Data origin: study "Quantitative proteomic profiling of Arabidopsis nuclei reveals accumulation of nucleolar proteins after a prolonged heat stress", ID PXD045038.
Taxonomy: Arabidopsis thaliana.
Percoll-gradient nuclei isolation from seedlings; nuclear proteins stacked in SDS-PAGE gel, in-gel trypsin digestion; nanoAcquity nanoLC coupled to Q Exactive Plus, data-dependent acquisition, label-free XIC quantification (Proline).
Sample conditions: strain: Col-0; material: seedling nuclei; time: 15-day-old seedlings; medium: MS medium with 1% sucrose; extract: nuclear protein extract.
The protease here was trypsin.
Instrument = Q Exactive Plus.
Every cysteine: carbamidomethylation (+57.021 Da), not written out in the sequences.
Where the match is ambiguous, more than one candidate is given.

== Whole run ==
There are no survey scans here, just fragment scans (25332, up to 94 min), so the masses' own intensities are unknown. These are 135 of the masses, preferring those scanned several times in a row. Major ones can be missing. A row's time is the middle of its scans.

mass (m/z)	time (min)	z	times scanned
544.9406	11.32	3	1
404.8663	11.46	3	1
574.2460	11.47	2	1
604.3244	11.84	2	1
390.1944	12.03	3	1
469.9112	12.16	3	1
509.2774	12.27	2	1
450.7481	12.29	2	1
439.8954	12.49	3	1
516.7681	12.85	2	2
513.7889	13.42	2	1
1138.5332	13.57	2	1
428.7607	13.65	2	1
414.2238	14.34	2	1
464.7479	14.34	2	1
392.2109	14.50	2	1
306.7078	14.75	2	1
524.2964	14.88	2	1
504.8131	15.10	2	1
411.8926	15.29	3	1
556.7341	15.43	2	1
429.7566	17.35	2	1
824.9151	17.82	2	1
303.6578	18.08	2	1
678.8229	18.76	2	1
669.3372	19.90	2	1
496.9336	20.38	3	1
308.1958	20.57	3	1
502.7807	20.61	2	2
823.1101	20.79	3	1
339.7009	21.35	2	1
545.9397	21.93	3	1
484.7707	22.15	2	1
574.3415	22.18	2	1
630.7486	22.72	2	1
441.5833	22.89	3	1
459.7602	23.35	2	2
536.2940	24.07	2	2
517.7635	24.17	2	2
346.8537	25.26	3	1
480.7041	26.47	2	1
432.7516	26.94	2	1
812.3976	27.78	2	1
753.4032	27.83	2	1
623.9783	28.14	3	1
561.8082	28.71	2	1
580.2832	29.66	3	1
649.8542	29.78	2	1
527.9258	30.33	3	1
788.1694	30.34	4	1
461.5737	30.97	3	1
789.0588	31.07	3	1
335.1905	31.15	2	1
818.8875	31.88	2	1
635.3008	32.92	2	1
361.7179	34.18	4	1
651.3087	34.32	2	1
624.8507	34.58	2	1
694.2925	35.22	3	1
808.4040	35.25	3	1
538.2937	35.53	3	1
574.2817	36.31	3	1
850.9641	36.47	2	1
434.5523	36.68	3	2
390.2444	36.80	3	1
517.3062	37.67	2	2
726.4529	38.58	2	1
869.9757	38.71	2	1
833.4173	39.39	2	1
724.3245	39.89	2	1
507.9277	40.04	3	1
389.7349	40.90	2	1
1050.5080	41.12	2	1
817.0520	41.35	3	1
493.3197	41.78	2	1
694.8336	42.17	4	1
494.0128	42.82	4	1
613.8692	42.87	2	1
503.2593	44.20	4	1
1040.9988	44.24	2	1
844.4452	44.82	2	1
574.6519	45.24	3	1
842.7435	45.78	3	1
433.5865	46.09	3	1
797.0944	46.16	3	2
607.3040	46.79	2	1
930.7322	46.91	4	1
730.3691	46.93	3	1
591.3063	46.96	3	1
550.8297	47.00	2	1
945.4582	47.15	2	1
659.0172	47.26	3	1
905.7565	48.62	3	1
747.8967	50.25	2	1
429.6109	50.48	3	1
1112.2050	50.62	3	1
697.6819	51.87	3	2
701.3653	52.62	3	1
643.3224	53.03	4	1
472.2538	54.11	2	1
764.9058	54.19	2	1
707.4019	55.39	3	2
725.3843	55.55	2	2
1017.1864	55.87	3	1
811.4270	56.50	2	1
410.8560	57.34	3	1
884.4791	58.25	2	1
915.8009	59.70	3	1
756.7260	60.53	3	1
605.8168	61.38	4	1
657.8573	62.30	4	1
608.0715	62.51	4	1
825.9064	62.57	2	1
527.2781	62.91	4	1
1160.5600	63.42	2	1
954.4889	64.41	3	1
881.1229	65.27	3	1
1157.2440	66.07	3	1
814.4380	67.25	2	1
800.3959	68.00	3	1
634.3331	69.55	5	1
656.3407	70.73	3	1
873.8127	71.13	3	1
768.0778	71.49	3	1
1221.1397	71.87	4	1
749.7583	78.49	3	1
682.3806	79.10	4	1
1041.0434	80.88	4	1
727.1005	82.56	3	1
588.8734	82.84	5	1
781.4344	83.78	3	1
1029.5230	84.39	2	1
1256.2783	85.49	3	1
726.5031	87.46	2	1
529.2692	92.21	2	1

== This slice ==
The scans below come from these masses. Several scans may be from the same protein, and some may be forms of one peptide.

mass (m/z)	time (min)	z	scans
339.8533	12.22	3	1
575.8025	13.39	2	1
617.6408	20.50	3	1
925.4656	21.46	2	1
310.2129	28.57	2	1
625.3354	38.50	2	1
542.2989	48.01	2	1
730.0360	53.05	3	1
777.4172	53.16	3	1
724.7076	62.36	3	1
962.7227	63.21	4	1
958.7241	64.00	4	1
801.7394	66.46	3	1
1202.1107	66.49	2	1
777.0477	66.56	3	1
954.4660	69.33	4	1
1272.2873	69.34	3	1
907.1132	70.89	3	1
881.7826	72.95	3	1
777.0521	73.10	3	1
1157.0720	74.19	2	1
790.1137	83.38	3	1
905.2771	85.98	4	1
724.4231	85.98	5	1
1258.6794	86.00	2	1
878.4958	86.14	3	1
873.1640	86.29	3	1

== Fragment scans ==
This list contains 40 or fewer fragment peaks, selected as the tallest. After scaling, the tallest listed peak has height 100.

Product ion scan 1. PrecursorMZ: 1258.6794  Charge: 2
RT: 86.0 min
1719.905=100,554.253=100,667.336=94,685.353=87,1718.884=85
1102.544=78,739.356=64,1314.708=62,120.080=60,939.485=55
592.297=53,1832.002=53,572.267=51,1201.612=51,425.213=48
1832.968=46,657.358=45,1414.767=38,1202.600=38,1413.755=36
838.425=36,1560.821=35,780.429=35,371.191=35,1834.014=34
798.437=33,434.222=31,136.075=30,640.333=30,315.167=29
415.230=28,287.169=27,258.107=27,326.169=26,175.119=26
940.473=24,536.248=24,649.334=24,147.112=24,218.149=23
Proposed sequence: GSGLGAEIIGTFVLVYTVFSATDAK
Probability correct: 0.90
From: Aquaporin PIP1-2 (PIP1-2, Q06611) (or a close relative)
Peak annotations: 120.080 [Imm-F], 136.075 [Imm-Y], 147.112 [y1], 218.149 [y2], 258.107 [internal GAE], 287.169 [a4], 315.167 [b4], 371.191 [internal LGAE], 425.213 [b6-H2O], 434.222 [y4], 554.253 [b7-H2O], 572.267 [b7], 592.297 [y6], 649.334 [y12-NH3²⁺], 657.358 [a8], 667.336 [b8-H2O], 685.353 [b8], 739.356 [y7], 780.429 [b9-H2O], 798.437 [b9], 838.425 [y8], 939.485 [y9], 1102.544 [y10], 1201.612 [y11], 1314.708 [y12], 1413.755 [y13], 1414.767 [b15], 1560.821 [y14], 1718.884 [y16], 1832.002 [y17]

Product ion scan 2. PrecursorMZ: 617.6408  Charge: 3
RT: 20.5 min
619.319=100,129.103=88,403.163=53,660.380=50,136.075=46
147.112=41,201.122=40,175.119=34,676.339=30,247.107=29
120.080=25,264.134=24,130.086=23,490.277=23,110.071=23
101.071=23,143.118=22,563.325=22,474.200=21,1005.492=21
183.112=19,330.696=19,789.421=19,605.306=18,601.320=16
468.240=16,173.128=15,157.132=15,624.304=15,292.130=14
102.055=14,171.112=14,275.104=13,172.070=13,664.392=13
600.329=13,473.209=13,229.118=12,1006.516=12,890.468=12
Proposed sequence: QYQALGGGAN[+0.9840]TIAHGYTK
Probability correct: 0.98
From: Aquaporin PIP1-2 (PIP1-2, Q06611)
Peak annotations: 101.071 [a1], 110.071 [Imm-H], 129.103 [y1-H2O], 130.086 [y1-NH3], 136.075 [Imm-Y], 143.118 [internal LG-CO], 147.112 [y1], 171.112 [internal LG], 172.070 [internal GGG], 264.134 [a2], 275.104 [b2-NH3], 292.130 [b2], 403.163 [b3-NH3], 468.240 [y4], 473.209 [b4-H2O], 474.200 [b4-NH3], 605.306 [y5], 624.304 [y13²⁺], 676.339 [y6], 789.421 [y7], 890.468 [y8], 1005.492 [y9]

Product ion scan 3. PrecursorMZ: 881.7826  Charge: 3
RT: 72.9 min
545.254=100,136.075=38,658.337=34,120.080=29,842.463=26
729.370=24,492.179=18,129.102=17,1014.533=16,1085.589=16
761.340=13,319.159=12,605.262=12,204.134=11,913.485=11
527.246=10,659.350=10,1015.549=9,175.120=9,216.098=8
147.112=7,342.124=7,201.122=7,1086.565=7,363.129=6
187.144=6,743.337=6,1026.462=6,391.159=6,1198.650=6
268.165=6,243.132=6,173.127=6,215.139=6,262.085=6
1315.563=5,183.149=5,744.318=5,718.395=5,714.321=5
Proposed sequence: NTM[+15.9949]EIGVYTGYSLLATALALPEDGK
Probability correct: 0.99
From: Caffeoyl-CoA O-methyltransferase 1 (CCOAOMT1, O49499)
Peak annotations: 129.102 [y1-H2O], 136.075 [Imm-Y], 147.112 [y1], 173.127 [internal SL-CO], 201.122 [internal SL], 204.134 [y2], 215.139 [internal EI-CO], 216.098 [b2], 243.132 [internal EI], 319.159 [y3], 363.129 [b3], 492.179 [b4], 527.246 [y5-H2O], 545.254 [y5], 605.262 [b5], 658.337 [y6], 729.370 [y7], 743.337 [b7-H2O], 744.318 [b7-NH3], 761.340 [b7], 842.463 [y8], 913.485 [y9], 1014.533 [y10], 1085.589 [y11], 1198.650 [y12], 1315.563 [b12-NH3]

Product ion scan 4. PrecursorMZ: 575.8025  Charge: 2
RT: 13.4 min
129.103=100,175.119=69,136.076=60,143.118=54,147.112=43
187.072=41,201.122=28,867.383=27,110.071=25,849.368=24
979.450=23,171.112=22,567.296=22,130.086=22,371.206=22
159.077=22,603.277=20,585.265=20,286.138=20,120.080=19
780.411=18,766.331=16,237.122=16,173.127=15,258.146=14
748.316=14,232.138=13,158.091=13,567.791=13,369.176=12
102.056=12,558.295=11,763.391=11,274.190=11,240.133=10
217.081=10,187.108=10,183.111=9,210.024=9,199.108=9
Proposed sequence: RVDGFVQSSR
Probability correct: 0.60
From: Thioredoxin-like protein CXXS1 (CXXS1, Q8LDI5), if the peptide is right
Peak annotations: 120.080 [Imm-F], 158.091 [y1-NH3], 175.119 [y1], 371.206 [b3], 558.295 [y5-H2O], 567.296 [p-NH3²⁺], 780.411 [y7]

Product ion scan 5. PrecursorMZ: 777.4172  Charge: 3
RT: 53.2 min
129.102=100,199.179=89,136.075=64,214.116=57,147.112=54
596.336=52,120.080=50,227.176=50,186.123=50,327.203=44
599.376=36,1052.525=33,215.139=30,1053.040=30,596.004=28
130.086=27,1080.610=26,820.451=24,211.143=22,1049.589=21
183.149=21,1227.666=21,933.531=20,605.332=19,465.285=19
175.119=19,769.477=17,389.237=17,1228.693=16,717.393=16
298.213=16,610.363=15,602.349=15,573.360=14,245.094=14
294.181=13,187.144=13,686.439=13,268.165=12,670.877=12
Proposed sequence: ILAMDVNRENYELGLPIIEK
Probability correct: 0.90
From: Caffeoyl-CoA O-methyltransferase 1 (CCOAOMT1, O49499)
Peak annotations: 129.102 [y1-H2O], 130.086 [y1-NH3], 136.075 [Imm-Y], 147.112 [y1], 199.179 [a2], 227.176 [b2], 268.165 [internal GLP], 298.213 [b3], 389.237 [y3], 599.376 [y5], 769.477 [y7], 1052.525 [y18²⁺]

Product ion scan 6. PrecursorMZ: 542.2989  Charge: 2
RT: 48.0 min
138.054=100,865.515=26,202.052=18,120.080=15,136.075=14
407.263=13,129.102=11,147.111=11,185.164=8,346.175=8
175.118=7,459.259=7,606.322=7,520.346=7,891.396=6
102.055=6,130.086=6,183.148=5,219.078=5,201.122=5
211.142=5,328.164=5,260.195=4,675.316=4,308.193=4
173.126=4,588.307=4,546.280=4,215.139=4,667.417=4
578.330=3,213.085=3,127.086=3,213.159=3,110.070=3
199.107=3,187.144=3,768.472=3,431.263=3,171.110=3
Proposed sequence: AM[+15.9949]PTFLFLK
Probability correct: 0.99
From: Thioredoxin-like protein CXXS1 (CXXS1, Q8LDI5)
Peak annotations: 120.080 [Imm-F], 129.102 [y1-H2O], 130.086 [y1-NH3], 147.111 [y1], 219.078 [b2], 260.195 [y2], 328.164 [internal PTF-H2O], 346.175 [internal PTF], 407.263 [y3], 459.259 [internal PTFL], 520.346 [y4], 606.322 [internal PTFLF], 667.417 [y5], 768.472 [y6], 865.515 [y7]

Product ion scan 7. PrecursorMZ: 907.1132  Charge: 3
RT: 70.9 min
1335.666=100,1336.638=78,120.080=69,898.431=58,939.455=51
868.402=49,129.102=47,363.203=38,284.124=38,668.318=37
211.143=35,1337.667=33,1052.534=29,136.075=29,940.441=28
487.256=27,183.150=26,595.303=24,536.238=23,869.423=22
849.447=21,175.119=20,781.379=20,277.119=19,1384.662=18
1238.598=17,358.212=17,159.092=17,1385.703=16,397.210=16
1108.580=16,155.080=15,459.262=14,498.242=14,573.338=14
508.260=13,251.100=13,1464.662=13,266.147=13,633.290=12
Proposed sequence: DYKEPPPAPLFEPGELASWSFWR
Probability correct: 0.99
From: Aquaporin PIP1-2 (PIP1-2, Q06611)
Peak annotations: 120.080 [Imm-F], 136.075 [Imm-Y], 155.080 [internal PG], 159.092 [Imm-W], 175.119 [y1], 183.150 [internal PL-CO], 211.143 [internal PL], 251.100 [a2], 277.119 [internal FE], 284.124 [internal EPG], 358.212 [internal PLF], 363.203 [internal PPPA], 397.210 [internal PGEL], 487.256 [internal PLFE], 498.242 [b9²⁺], 508.260 [y3], 536.238 [b4], 573.338 [internal PPPAPL], 595.303 [y4], 633.290 [b5], 668.318 [y11²⁺], 781.379 [y5], 868.402 [y6], 898.431 [b8], 939.455 [y7], 1052.534 [y8], 1108.580 [b10], 1238.598 [y10], 1335.666 [y11], 1384.662 [b12], 1464.662 [y12]

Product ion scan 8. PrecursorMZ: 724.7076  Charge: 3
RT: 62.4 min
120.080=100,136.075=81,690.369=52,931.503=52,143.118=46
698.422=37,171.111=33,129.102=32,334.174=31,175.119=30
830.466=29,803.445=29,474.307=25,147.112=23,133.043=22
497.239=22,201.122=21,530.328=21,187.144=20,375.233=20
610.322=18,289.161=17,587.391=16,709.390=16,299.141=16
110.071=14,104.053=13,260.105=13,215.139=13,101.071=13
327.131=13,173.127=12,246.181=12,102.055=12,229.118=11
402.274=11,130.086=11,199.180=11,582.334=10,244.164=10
Proposed sequence: AVYYIVMQCLGAICGAGVVK
Probability correct: 0.99
From: Aquaporin PIP1-2 (PIP1-2, Q06611)
Peak annotations: 101.071 [Imm-Q], 104.053 [Imm-M], 129.102 [y1-H2O], 130.086 [y1-NH3], 133.043 [Imm-C(cam)], 136.075 [Imm-Y], 143.118 [a2], 147.112 [y1], 171.111 [b2], 173.127 [y3²⁺], 246.181 [y2], 260.105 [internal MQ], 299.141 [internal YY-CO], 327.131 [internal YY], 334.174 [b3], 402.274 [y4], 497.239 [b4], 530.328 [y6], 610.322 [b5], 690.369 [y7], 709.390 [b6], 803.445 [y8], 931.503 [y10]

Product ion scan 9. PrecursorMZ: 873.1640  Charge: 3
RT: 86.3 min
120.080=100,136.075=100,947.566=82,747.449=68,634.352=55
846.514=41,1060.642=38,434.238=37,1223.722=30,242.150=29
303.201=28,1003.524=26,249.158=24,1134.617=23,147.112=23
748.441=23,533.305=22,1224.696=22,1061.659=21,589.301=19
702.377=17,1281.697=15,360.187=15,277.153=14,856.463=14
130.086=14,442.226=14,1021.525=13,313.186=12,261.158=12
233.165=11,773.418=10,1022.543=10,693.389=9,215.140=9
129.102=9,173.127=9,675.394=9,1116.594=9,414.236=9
Proposed sequence: AGIAEFIATFLFLYITVLTVMGVK
Probability correct: 0.99
From: Aquaporin PIP1-2 (PIP1-2, Q06611) (or a close relative)
Peak annotations: 120.080 [Imm-F], 129.102 [y1-H2O], 130.086 [y1-NH3], 136.075 [Imm-Y], 147.112 [y1], 215.140 [internal IT], 233.165 [internal FI-CO], 242.150 [b3], 249.158 [internal LY-CO], 261.158 [internal FI], 277.153 [internal LY], 303.201 [y3], 313.186 [b4], 414.236 [a5], 434.238 [y4], 442.226 [b5], 533.305 [y5], 589.301 [b6], 634.352 [y6], 702.377 [b7], 747.449 [y7], 773.418 [b8], 846.514 [y8], 856.463 [b9-H2O], 947.566 [y9], 1003.524 [b10-H2O], 1021.525 [b10], 1060.642 [y10], 1116.594 [b11-H2O], 1134.617 [b11], 1223.722 [y11], 1281.697 [b12]

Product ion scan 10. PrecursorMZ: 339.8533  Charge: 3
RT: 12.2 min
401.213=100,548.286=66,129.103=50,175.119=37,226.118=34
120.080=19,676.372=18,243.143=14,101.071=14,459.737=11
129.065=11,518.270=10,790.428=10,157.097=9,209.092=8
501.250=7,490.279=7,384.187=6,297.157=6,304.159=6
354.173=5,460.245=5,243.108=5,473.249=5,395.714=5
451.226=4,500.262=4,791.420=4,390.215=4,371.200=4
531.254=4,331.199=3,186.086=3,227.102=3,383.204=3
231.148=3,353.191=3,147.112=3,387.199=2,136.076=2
Proposed sequence: VGANKFPER
Probability correct: 0.99
From: Aquaporin PIP1-2 (PIP1-2, Q06611) (or a close relative)
Peak annotations: 101.071 [internal GA-CO], 120.080 [Imm-F], 129.065 [internal GA], 129.103 [a2], 157.097 [b2], 175.119 [y1], 186.086 [internal AN], 209.092 [internal PE-H2O], 227.102 [internal PE], 243.108 [internal GAN], 243.143 [internal NK], 304.159 [y2], 383.204 [y3-H2O], 384.187 [y3-NH3], 387.199 [y6-NH3²⁺], 390.215 [internal NKF], 395.714 [y6²⁺], 401.213 [y3], 451.226 [y8-NH3²⁺], 459.737 [y8²⁺], 531.254 [y4-NH3], 548.286 [y4], 676.372 [y5], 790.428 [y6]

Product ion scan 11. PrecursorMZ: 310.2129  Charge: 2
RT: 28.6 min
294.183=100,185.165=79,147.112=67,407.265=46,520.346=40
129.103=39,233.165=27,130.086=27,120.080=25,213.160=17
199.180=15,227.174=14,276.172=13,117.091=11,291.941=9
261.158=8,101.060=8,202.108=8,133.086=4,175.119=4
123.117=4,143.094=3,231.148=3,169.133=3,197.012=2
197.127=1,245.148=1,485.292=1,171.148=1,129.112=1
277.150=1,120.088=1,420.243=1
Proposed sequence: unknown

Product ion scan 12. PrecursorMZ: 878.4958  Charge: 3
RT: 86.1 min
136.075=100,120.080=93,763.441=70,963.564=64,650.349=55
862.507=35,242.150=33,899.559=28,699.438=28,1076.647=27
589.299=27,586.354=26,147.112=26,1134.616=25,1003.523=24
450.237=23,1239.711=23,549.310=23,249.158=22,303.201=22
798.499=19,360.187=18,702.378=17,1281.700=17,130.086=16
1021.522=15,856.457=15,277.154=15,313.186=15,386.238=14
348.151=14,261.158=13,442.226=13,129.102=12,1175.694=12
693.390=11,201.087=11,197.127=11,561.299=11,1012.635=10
Compared with scan 9, this peptide measures about 16.00 Da heavier. The peaks in common include that scan's b5, b6, b7, b10, b11, b12, y1 and y3. Shifted by that mass: scan 9's y4 to 450.237, y5 to 549.310, y6 to 650.349, y7 to 763.441, y8 to 862.507.
Proposed sequence: AGIAEFIATFLFLYITVLTVM[+15.9949]GVK
Probability correct: 0.99
From: Aquaporin PIP1-2 (PIP1-2, Q06611) (or a close relative)
Peak annotations: 120.080 [Imm-F], 129.102 [y1-H2O], 130.086 [y1-NH3], 136.075 [Imm-Y], 147.112 [y1], 201.087 [internal AE], 242.150 [b3], 249.158 [internal LY-CO], 261.158 [internal FI], 277.154 [internal LY], 303.201 [y3], 313.186 [b4], 386.238 [y4-CH4SO], 442.226 [b5], 450.237 [y4], 549.310 [y5], 561.299 [a6], 586.354 [y6-CH4SO], 589.299 [b6], 650.349 [y6], 699.438 [y7-CH4SO], 702.378 [b7], 763.441 [y7], 856.457 [b9-H2O], 862.507 [y8], 899.559 [y9-CH4SO], 963.564 [y9], 1003.523 [b10-H2O], 1012.635 [y10-CH4SO], 1021.522 [b10], 1076.647 [y10], 1134.616 [b11], 1175.694 [y11-CH4SO], 1239.711 [y11], 1281.700 [b12]

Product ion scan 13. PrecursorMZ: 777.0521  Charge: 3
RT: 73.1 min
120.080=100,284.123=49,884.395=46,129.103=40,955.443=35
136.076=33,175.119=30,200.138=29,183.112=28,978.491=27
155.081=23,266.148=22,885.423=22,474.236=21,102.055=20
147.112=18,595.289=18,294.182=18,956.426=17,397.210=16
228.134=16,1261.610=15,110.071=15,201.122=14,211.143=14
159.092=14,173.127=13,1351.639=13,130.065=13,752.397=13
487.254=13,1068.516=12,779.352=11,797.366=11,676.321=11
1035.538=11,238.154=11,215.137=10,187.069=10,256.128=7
Proposed sequence: EPPPAPLFEPGELASW[+15.9949]SFWR
Probability correct: 0.40
From: Aquaporin PIP1-2 (PIP1-2, Q06611), if the peptide is right
Peak annotations: 102.055 [a1], 120.080 [Imm-F], 155.081 [internal PG], 159.092 [Imm-W], 175.119 [y1], 187.069 [internal GE], 211.143 [internal PL], 266.148 [internal PPA], 284.123 [internal EPG], 474.236 [b5-H2O], 487.254 [internal PLFE], 595.289 [y4], 676.321 [y11²⁺], 779.352 [y5-H2O], 797.366 [y5], 884.395 [y6], 955.443 [y7], 978.491 [b9], 1068.516 [y8], 1261.610 [b12], 1351.639 [y11]

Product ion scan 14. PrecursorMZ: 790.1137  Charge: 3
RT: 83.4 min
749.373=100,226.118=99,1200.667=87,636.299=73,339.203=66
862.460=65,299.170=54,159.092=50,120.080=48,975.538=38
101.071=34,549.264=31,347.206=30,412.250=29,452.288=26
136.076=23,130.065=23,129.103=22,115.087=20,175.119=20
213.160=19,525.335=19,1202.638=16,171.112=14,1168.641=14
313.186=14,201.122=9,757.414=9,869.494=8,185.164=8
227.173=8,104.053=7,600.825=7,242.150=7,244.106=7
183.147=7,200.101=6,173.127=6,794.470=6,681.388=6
Proposed sequence: VAQILSSLGWLPQLILSSDATR
Probability correct: 0.99
From: Uncharacterized protein At3g52155, chloroplastic (At3g52155, Q94BY1)
Peak annotations: 101.071 [Imm-Q], 159.092 [Imm-W], 171.112 [b2], 173.127 [internal LS-CO], 175.119 [y1], 200.101 [internal AQ], 201.122 [internal LS], 226.118 [internal PQ], 227.173 [internal IL], 242.150 [internal QI], 244.106 [internal GW], 299.170 [b3], 313.186 [internal AQI], 339.203 [internal LPQ], 347.206 [y3], 412.250 [b4], 525.335 [b5], 549.264 [y5], 600.825 [y11²⁺], 636.299 [y6], 681.388 [b7-H2O], 749.373 [y7], 794.470 [b8-H2O], 862.460 [y8], 869.494 [b9], 975.538 [y9], 1200.667 [y11]

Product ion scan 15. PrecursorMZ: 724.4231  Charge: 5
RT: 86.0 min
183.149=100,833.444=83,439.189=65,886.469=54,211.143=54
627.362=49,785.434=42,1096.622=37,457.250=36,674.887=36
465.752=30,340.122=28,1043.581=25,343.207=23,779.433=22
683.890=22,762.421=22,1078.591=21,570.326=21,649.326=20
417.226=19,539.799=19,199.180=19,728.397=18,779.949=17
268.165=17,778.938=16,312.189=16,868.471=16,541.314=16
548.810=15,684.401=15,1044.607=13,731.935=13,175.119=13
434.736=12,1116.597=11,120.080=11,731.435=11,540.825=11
Proposed sequence: DSHVPILAPLPIGFAVFLVHLATIPITGTGINPAR
Probability correct: 0.90
From: Aquaporin PIP1-2 (PIP1-2, Q06611) (or a close relative)
Peak annotations: 120.080 [Imm-F], 175.119 [y1], 183.149 [internal PI-CO], 211.143 [internal PI], 268.165 [internal PIG], 312.189 [internal TIP], 340.122 [b3], 343.207 [y3], 417.226 [b8²⁺], 434.736 [y9-H2O²⁺], 439.189 [b4], 457.250 [y4], 465.752 [b9²⁺], 539.799 [y11-H2O²⁺], 548.810 [y11²⁺], 570.326 [y5], 627.362 [y6], 649.326 [b6], 728.397 [y7], 762.421 [b7], 785.434 [y8], 833.444 [b8], 868.471 [y9-H2O], 886.469 [y9], 1043.581 [b10], 1078.591 [y11-H2O], 1096.622 [y11]

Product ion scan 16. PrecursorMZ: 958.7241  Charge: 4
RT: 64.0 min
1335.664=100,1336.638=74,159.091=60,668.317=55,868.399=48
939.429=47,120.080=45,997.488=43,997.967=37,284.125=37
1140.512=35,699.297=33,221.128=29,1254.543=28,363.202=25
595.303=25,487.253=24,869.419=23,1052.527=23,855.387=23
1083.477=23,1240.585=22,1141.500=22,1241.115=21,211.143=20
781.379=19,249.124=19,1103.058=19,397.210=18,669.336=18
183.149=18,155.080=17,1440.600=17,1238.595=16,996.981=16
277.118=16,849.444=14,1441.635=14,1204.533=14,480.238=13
Against scan 7, the neutral mass is about 1112.55 Da heavier. Recurring here: that scan's y4, y5, y6, y8, y10, y11 and y11²⁺.
Proposed sequence: QPIGTSAQSDKDYKEPPPAPLFEPGELASWSFWR
Probability correct: 0.60
From: Aquaporin PIP1-2 (PIP1-2, Q06611), if the peptide is right
Peak annotations: 120.080 [Imm-F], 155.080 [internal PG], 159.091 [Imm-W], 183.149 [internal PI-CO], 211.143 [internal PI], 277.118 [internal FE], 284.125 [internal EPG], 363.202 [internal PPPA], 397.210 [internal PGEL], 480.238 [b5-NH3], 487.253 [internal PLFE], 595.303 [y4], 668.317 [y11²⁺], 781.379 [y5], 868.399 [y6], 939.429 [y7], 996.981 [b19-H2O²⁺], 997.488 [b19-NH3²⁺], 1052.527 [y8], 1238.595 [y10], 1240.585 [b23-NH3²⁺], 1335.664 [y11]
Another precursor seems to contribute: TFNEALDTTQTVIWNGPMGVFEM[+15.9949]EK, charge 3, m/z 958.78; its peaks: 249.124 [b2], 699.297 [y5], 855.387 [y7], 1083.477 [y9], 1140.512 [y10], 1254.543 [y11]

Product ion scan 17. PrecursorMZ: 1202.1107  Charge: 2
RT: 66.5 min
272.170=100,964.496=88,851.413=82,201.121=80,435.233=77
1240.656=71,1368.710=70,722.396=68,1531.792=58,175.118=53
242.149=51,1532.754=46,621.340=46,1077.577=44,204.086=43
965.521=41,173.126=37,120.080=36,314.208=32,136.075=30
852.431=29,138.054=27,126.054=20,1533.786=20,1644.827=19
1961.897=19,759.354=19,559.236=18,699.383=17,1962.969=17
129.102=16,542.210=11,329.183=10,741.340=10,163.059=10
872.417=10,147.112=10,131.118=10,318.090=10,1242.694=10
Proposed sequence: SLLQSDDLYQYILETSVYPR
Probability correct: 0.99
From: Caffeoyl-CoA O-methyltransferase 1 (CCOAOMT1, O49499)
Peak annotations: 136.075 [Imm-Y], 173.126 [a2], 175.118 [y1], 201.121 [b2], 242.149 [internal LQ], 272.170 [y2], 314.208 [b3], 318.090 [internal SDD], 329.183 [internal LQS], 435.233 [y3], 621.340 [y5], 722.396 [y6], 741.340 [b7-H2O], 759.354 [b7], 851.413 [y7], 964.496 [y8], 1077.577 [y9], 1240.656 [y10], 1368.710 [y11], 1531.792 [y12]

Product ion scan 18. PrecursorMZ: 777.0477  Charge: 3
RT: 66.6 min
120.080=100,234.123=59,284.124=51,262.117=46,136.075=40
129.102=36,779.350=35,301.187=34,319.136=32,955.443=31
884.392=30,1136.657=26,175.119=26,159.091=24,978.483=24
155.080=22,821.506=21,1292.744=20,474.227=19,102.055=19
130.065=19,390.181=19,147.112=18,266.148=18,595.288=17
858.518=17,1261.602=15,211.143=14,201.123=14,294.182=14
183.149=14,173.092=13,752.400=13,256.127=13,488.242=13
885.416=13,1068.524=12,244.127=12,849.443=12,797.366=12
Proposed sequence: EPPPAPLFEPGELASW[+15.9949]SFWR
Probability correct: 0.40
From: Aquaporin PIP1-2 (PIP1-2, Q06611), if the peptide is right
Peak annotations: 102.055 [a1], 120.080 [Imm-F], 155.080 [internal PG], 159.091 [Imm-W], 175.119 [y1], 183.149 [internal PL-CO], 211.143 [internal PL], 266.148 [internal PPA], 284.124 [internal EPG], 390.181 [y5-H2O²⁺], 474.227 [b5-H2O], 595.288 [y4], 779.350 [y5-H2O], 797.366 [y5], 849.443 [b8], 884.392 [y6], 955.443 [y7], 978.483 [b9], 1068.524 [y8], 1261.602 [b12]

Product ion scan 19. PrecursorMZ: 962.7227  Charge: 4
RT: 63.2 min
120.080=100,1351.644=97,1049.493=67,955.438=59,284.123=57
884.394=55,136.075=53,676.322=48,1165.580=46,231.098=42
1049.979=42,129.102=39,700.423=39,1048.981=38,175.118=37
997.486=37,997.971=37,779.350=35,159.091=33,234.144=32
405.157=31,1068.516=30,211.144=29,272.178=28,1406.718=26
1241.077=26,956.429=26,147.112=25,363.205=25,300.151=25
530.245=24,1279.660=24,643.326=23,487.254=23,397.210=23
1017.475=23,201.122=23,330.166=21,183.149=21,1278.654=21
Proposed sequence: QPIGTSAQSDKDYKEPPPAPLFEPGELASW[+15.9949]SFWR
Probability correct: 0.20
Alternative assignments: QPIGTSAQSDKDYKEPPPAPLFEPGELASWSFW[+15.9949]R (0.20)
These differ only in where the modification sits.
From: Aquaporin PIP1-2 (PIP1-2, Q06611), if the peptide is right
Peak annotations under the best match: 120.080 [Imm-F], 136.075 [Imm-Y], 159.091 [Imm-W], 175.118 [y1], 284.123 [internal EPG], 397.210 [internal PGEL], 487.254 [internal PLFE], 676.322 [y11²⁺], 779.350 [y5-H2O], 884.394 [y6], 955.438 [y7], 997.486 [b19-NH3²⁺], 1068.516 [y8], 1351.644 [y11]

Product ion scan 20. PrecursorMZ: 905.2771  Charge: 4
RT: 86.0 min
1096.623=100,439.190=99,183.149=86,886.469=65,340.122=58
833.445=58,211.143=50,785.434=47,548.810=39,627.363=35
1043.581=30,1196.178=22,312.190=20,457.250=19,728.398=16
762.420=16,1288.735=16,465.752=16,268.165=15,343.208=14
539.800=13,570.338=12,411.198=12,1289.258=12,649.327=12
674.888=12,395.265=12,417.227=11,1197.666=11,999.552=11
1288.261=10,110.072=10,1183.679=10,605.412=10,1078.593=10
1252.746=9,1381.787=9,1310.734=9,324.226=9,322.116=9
Same neutral mass as scan 15, in a different charge state and at about the same time. The peaks in common include scan 15's y4, y5, y6, y7, y8, y9, y11 and y11²⁺.
Proposed sequence: DSHVPILAPLPIGFAVFLVHLATIPITGTGINPAR
Probability correct: 0.99
From: Aquaporin PIP1-2 (PIP1-2, Q06611) (or a close relative)
Peak annotations: 110.072 [Imm-H], 183.149 [internal PI-CO], 211.143 [internal PI], 268.165 [internal PIG], 312.190 [internal TIP], 322.116 [b3-H2O], 324.226 [internal PIL], 340.122 [b3], 343.208 [y3], 395.265 [internal PILA], 411.198 [a4], 417.227 [b8²⁺], 439.190 [b4], 457.250 [y4], 465.752 [b9²⁺], 539.800 [y11-H2O²⁺], 548.810 [y11²⁺], 570.338 [y5], 627.363 [y6], 649.327 [b6], 728.398 [y7], 762.420 [b7], 785.434 [y8], 833.445 [b8], 886.469 [y9], 999.552 [y10], 1043.581 [b10], 1078.593 [y11-H2O], 1096.623 [y11], 1196.178 [b23-H2O²⁺], 1252.746 [b24-H2O²⁺], 1288.261 [y25²⁺], 1310.734 [b13], 1381.787 [y14]

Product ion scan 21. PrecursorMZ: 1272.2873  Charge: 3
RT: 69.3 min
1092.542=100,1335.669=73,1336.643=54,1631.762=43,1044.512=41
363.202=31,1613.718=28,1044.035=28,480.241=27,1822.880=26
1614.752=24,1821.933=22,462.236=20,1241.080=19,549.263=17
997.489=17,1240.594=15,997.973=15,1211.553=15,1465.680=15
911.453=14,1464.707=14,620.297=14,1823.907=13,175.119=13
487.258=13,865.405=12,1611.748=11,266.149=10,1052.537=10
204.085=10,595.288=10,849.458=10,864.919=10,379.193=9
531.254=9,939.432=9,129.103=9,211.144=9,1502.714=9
Relative to scan 7, the neutral mass is about 1095.52 Da heavier. The peaks in common include scan 7's y1, y8 and y11. Moved by the same mass: scan 7's b4 to 1631.762 (b15 here).
Proposed sequence: [-17.0265]-QPIGTSAQSDKDYKEPPPAPLFEPGELASWSFWR
Probability correct: 0.90
From: Aquaporin PIP1-2 (PIP1-2, Q06611)
Peak annotations: 175.119 [y1], 211.144 [internal PI], 266.149 [internal PPA], 363.202 [internal PPPA], 379.193 [b4], 462.236 [b5-H2O], 480.241 [b5], 487.258 [internal PLFE], 549.263 [b6-H2O], 595.288 [y4], 620.297 [b7-H2O], 864.919 [b16²⁺], 911.453 [y15²⁺], 939.432 [y7], 997.489 [b19²⁺], 1044.035 [y18²⁺], 1052.537 [y8], 1092.542 [y19²⁺], 1211.553 [b12], 1240.594 [b23²⁺], 1335.669 [y11], 1464.707 [y12], 1465.680 [b28-NH3²⁺], 1502.714 [b14], 1611.748 [y13], 1613.718 [b15-H2O], 1614.752 [b15-NH3], 1631.762 [b15]

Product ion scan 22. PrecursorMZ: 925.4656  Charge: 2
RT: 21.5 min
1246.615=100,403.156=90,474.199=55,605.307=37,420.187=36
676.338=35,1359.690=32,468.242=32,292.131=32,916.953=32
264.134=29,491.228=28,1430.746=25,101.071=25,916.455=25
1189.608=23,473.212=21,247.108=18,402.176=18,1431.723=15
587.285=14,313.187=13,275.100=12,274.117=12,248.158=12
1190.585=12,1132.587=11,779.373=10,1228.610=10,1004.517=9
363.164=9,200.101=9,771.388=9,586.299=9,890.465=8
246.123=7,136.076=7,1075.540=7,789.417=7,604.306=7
Relative to scan 2, the neutral mass is about 0.98 Da lighter. Shared peaks include that scan's b2, y4, y5, y6, y7 and y8. Moved by the same mass: that scan's y9 to 1004.517.
Proposed sequence: QYQALGGGANTIAHGYTK
Probability correct: 0.99
From: Aquaporin PIP1-2 (PIP1-2, Q06611)
Peak annotations: 101.071 [a1], 136.076 [Imm-Y], 200.101 [internal QA], 248.158 [y2], 264.134 [a2], 274.117 [b2-H2O], 275.100 [b2-NH3], 292.131 [b2], 313.187 [internal QAL], 363.164 [internal YQA], 402.176 [b3-H2O], 403.156 [b3-NH3], 420.187 [b3], 468.242 [y4], 473.212 [b4-H2O], 474.199 [b4-NH3], 491.228 [b4], 586.299 [b5-H2O], 587.285 [b5-NH3], 604.306 [b5], 605.307 [y5], 676.338 [y6], 771.388 [y16-NH3²⁺], 789.417 [y7], 890.465 [y8], 916.455 [p-H2O²⁺], 916.953 [p-NH3²⁺], 1004.517 [y9], 1075.540 [y10], 1132.587 [y11], 1189.608 [y12], 1228.610 [b13-NH3], 1246.615 [y13], 1359.690 [y14], 1430.746 [y15]

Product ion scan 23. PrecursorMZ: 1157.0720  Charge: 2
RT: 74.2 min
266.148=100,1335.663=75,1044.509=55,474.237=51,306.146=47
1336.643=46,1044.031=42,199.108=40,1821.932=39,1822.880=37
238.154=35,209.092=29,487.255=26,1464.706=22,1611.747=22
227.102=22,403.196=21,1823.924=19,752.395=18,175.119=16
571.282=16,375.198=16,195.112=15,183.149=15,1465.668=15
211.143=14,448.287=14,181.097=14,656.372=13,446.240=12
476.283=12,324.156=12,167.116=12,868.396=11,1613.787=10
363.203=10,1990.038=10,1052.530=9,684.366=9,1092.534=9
Compared with scan 7, this peptide measures about 406.19 Da lighter. Shared peaks include scan 7's y1, y6, y8 and y11. Moved by the same mass: that scan's b5 to 227.102 (b2 here).
Proposed sequence: EPPPAPLFEPGELASWSFWR
Probability correct: 0.90
From: Aquaporin PIP1-2 (PIP1-2, Q06611)
Peak annotations: 167.116 [internal PP-CO], 175.119 [y1], 183.149 [internal PL-CO], 195.112 [internal PP], 199.108 [a2], 209.092 [b2-H2O], 211.143 [internal PL], 227.102 [b2], 266.148 [internal PPA], 306.146 [b3-H2O], 324.156 [b3], 363.203 [internal PPPA], 403.196 [b4-H2O], 474.237 [b5-H2O], 476.283 [internal PPAPL], 487.255 [internal PLFE], 571.282 [b6-H2O], 684.366 [b7-H2O], 868.396 [y6], 1044.031 [y18²⁺], 1052.530 [y8], 1092.534 [y19²⁺], 1335.663 [y11], 1464.706 [y12], 1611.747 [y13]

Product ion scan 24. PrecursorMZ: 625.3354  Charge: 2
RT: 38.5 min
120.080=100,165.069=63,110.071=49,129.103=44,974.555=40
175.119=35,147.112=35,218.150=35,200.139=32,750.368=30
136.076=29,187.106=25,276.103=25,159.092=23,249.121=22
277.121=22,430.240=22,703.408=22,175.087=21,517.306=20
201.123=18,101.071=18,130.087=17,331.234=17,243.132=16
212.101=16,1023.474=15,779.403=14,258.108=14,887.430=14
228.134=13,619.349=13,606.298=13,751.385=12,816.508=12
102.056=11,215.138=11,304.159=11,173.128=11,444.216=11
Proposed sequence: M[+15.9949]QGTLSVWLAK
Probability correct: 0.99
From: NAD(P)H-quinone oxidoreductase subunit J, chloroplastic (ndhJ, P56754)
Peak annotations: 101.071 [Imm-Q], 129.103 [y1-H2O], 130.087 [y1-NH3], 147.112 [y1], 159.092 [Imm-W], 200.139 [y2-H2O], 201.123 [y2-NH3], 212.101 [b2-CH4SO], 218.150 [y2], 276.103 [b2], 331.234 [y3], 517.306 [y4], 703.408 [y6], 816.508 [y7], 974.555 [y9]

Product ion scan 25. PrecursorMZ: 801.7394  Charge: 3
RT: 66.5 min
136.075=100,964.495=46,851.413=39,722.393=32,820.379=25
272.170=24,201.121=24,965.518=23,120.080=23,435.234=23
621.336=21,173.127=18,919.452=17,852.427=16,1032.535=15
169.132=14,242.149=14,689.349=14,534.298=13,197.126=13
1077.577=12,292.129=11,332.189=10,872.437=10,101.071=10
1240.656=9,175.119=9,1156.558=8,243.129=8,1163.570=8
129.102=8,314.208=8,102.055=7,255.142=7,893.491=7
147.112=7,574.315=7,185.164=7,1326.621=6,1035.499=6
Same neutral mass as scan 17, in a different charge state and at about the same time. Recurring here: scan 17's y2, y3, y5, y6, y7, y8, y9 and y10.
Proposed sequence: SLLQSDDLYQYILETSVYPR
Probability correct: 0.99
From: Caffeoyl-CoA O-methyltransferase 1 (CCOAOMT1, O49499)
Peak annotations: 101.071 [Imm-Q], 102.055 [Imm-E], 136.075 [Imm-Y], 173.127 [a2], 175.119 [y1], 201.121 [b2], 242.149 [internal LQ], 255.142 [y2-NH3], 272.170 [y2], 292.129 [internal YQ], 314.208 [b3], 435.234 [y3], 534.298 [y4], 621.336 [y5], 722.393 [y6], 851.413 [y7], 872.437 [b8], 964.495 [y8], 1035.499 [b9], 1077.577 [y9], 1163.570 [b10], 1240.656 [y10], 1326.621 [b11]

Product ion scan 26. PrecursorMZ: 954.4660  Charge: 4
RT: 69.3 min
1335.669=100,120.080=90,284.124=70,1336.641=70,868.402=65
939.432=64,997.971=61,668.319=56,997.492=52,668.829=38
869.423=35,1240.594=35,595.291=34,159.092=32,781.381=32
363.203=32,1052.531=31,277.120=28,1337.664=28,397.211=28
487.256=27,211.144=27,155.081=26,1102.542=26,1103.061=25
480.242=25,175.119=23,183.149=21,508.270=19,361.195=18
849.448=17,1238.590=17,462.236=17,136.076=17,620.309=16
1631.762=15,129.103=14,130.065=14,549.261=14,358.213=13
Same neutral mass as scan 21, at another charge and at about the same time. The peaks in common include that scan's b15, b19²⁺, b23²⁺, y1, y4, y7, y8 and y11.
Proposed sequence: [-17.0265]-QPIGTSAQSDKDYKEPPPAPLFEPGELASWSFWR
Probability correct: 0.90
From: Aquaporin PIP1-2 (PIP1-2, Q06611)
Peak annotations: 120.080 [Imm-F], 136.076 [Imm-Y], 155.081 [internal PG], 159.092 [Imm-W], 175.119 [y1], 183.149 [internal PI-CO], 211.144 [internal PI], 277.120 [internal FE], 284.124 [internal EPG], 358.213 [internal PLF], 361.195 [y2], 363.203 [internal PPPA], 462.236 [b5-H2O], 480.242 [b5], 487.256 [internal PLFE], 508.270 [y3], 549.261 [b6-H2O], 595.291 [y4], 620.309 [b7-H2O], 668.319 [y11²⁺], 781.381 [y5], 868.402 [y6], 939.432 [y7], 997.492 [b19²⁺], 1052.531 [y8], 1102.542 [b21²⁺], 1238.590 [y10], 1240.594 [b23²⁺], 1335.669 [y11], 1631.762 [b15]

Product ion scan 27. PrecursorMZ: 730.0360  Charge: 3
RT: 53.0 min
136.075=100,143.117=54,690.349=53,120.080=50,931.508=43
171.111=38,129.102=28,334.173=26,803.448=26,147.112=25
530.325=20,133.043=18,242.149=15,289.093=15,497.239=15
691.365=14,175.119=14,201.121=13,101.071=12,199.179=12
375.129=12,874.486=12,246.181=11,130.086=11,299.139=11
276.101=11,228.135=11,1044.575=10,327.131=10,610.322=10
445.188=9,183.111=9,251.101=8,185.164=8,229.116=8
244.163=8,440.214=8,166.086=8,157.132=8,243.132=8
Compared with scan 8, the neutral mass is about 15.99 Da heavier. Recurring here: scan 8's b3, b4, b5, y1, y2, y6, y8 and y10.
Proposed sequence: AVYYIVM[+15.9949]QCLGAICGAGVVK
Probability correct: 0.99
From: Aquaporin PIP1-2 (PIP1-2, Q06611)
Peak annotations: 101.071 [Imm-Q], 129.102 [y1-H2O], 130.086 [y1-NH3], 133.043 [Imm-C(cam)], 136.075 [Imm-Y], 143.117 [a2], 147.112 [y1], 171.111 [b2], 228.135 [internal AGV], 242.149 [internal LGA], 246.181 [y2], 276.101 [internal M[+15.9949]Q], 289.093 [internal QC], 299.139 [internal YY-CO], 327.131 [internal YY], 334.173 [b3], 440.214 [internal YYI], 497.239 [b4], 530.325 [y6], 610.322 [b5], 690.349 [y7], 691.365 [b6-H2O], 803.448 [y8], 874.486 [y9], 931.508 [y10], 1044.575 [y11]

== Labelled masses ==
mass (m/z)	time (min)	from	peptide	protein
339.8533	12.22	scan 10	VGANKFPER	PIP1-2 (or a close relative)
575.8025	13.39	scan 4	RVDGFVQSSR (uncertain)	CXXS1, if the peptide is right
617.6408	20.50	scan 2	QYQALGGGAN[+0.9840]TIAHGYTK	PIP1-2
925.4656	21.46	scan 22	QYQALGGGANTIAHGYTK	PIP1-2
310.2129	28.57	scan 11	unknown	-
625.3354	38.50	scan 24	M[+15.9949]QGTLSVWLAK	ndhJ
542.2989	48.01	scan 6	AM[+15.9949]PTFLFLK	CXXS1
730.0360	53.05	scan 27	AVYYIVM[+15.9949]QCLGAICGAGVVK	PIP1-2
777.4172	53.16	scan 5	ILAMDVNRENYELGLPIIEK	CCOAOMT1
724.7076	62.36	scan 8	AVYYIVMQCLGAICGAGVVK	PIP1-2
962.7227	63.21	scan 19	QPIGTSAQSDKDYKEPPPAPLFEPGELASW[+15.9949]SFWR (only a guess)	PIP1-2, if the peptide is right
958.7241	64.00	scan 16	QPIGTSAQSDKDYKEPPPAPLFEPGELASWSFWR (uncertain)	PIP1-2, if the peptide is right
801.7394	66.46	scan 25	SLLQSDDLYQYILETSVYPR	CCOAOMT1
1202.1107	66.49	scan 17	SLLQSDDLYQYILETSVYPR	CCOAOMT1
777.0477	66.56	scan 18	EPPPAPLFEPGELASW[+15.9949]SFWR (only a guess)	PIP1-2, if the peptide is right
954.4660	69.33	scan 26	[-17.0265]-QPIGTSAQSDKDYKEPPPAPLFEPGELASWSFWR	PIP1-2
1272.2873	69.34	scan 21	[-17.0265]-QPIGTSAQSDKDYKEPPPAPLFEPGELASWSFWR	PIP1-2
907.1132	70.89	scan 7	DYKEPPPAPLFEPGELASWSFWR	PIP1-2
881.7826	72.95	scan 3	NTM[+15.9949]EIGVYTGYSLLATALALPEDGK	CCOAOMT1
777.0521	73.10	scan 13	EPPPAPLFEPGELASW[+15.9949]SFWR (only a guess)	PIP1-2, if the peptide is right
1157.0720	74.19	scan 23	EPPPAPLFEPGELASWSFWR	PIP1-2
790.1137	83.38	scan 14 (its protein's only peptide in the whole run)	VAQILSSLGWLPQLILSSDATR	At3g52155 (rests on one peptide)
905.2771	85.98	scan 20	DSHVPILAPLPIGFAVFLVHLATIPITGTGINPAR	PIP1-2 (or a close relative)
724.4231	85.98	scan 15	DSHVPILAPLPIGFAVFLVHLATIPITGTGINPAR	PIP1-2 (or a close relative)
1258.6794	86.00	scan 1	GSGLGAEIIGTFVLVYTVFSATDAK	PIP1-2 (or a close relative)
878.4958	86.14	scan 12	AGIAEFIATFLFLYITVLTVM[+15.9949]GVK	PIP1-2 (or a close relative)
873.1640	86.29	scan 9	AGIAEFIATFLFLYITVLTVMGVK	PIP1-2 (or a close relative)

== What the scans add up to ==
- Scans 1, 2, 7, 8, 9, 10, 12, 15, 20, 21, 22, 23, 26 and 27: 9 peptides of Aquaporin PIP1-2 (PIP1-2, Q06611). These scans cover residues 10-76, 132-151, 157-199 and 204-238 of its 286 residues. 4 of the peptides could also come from a close relative. Scans 13, 16, 18 and 19 may belong here too.
- Scans 3, 5, 17 and 25: 3 peptides of Caffeoyl-CoA O-methyltransferase 1 (CCOAOMT1, O49499). These scans cover residues 34-53 and 94-138 of its 259 residues.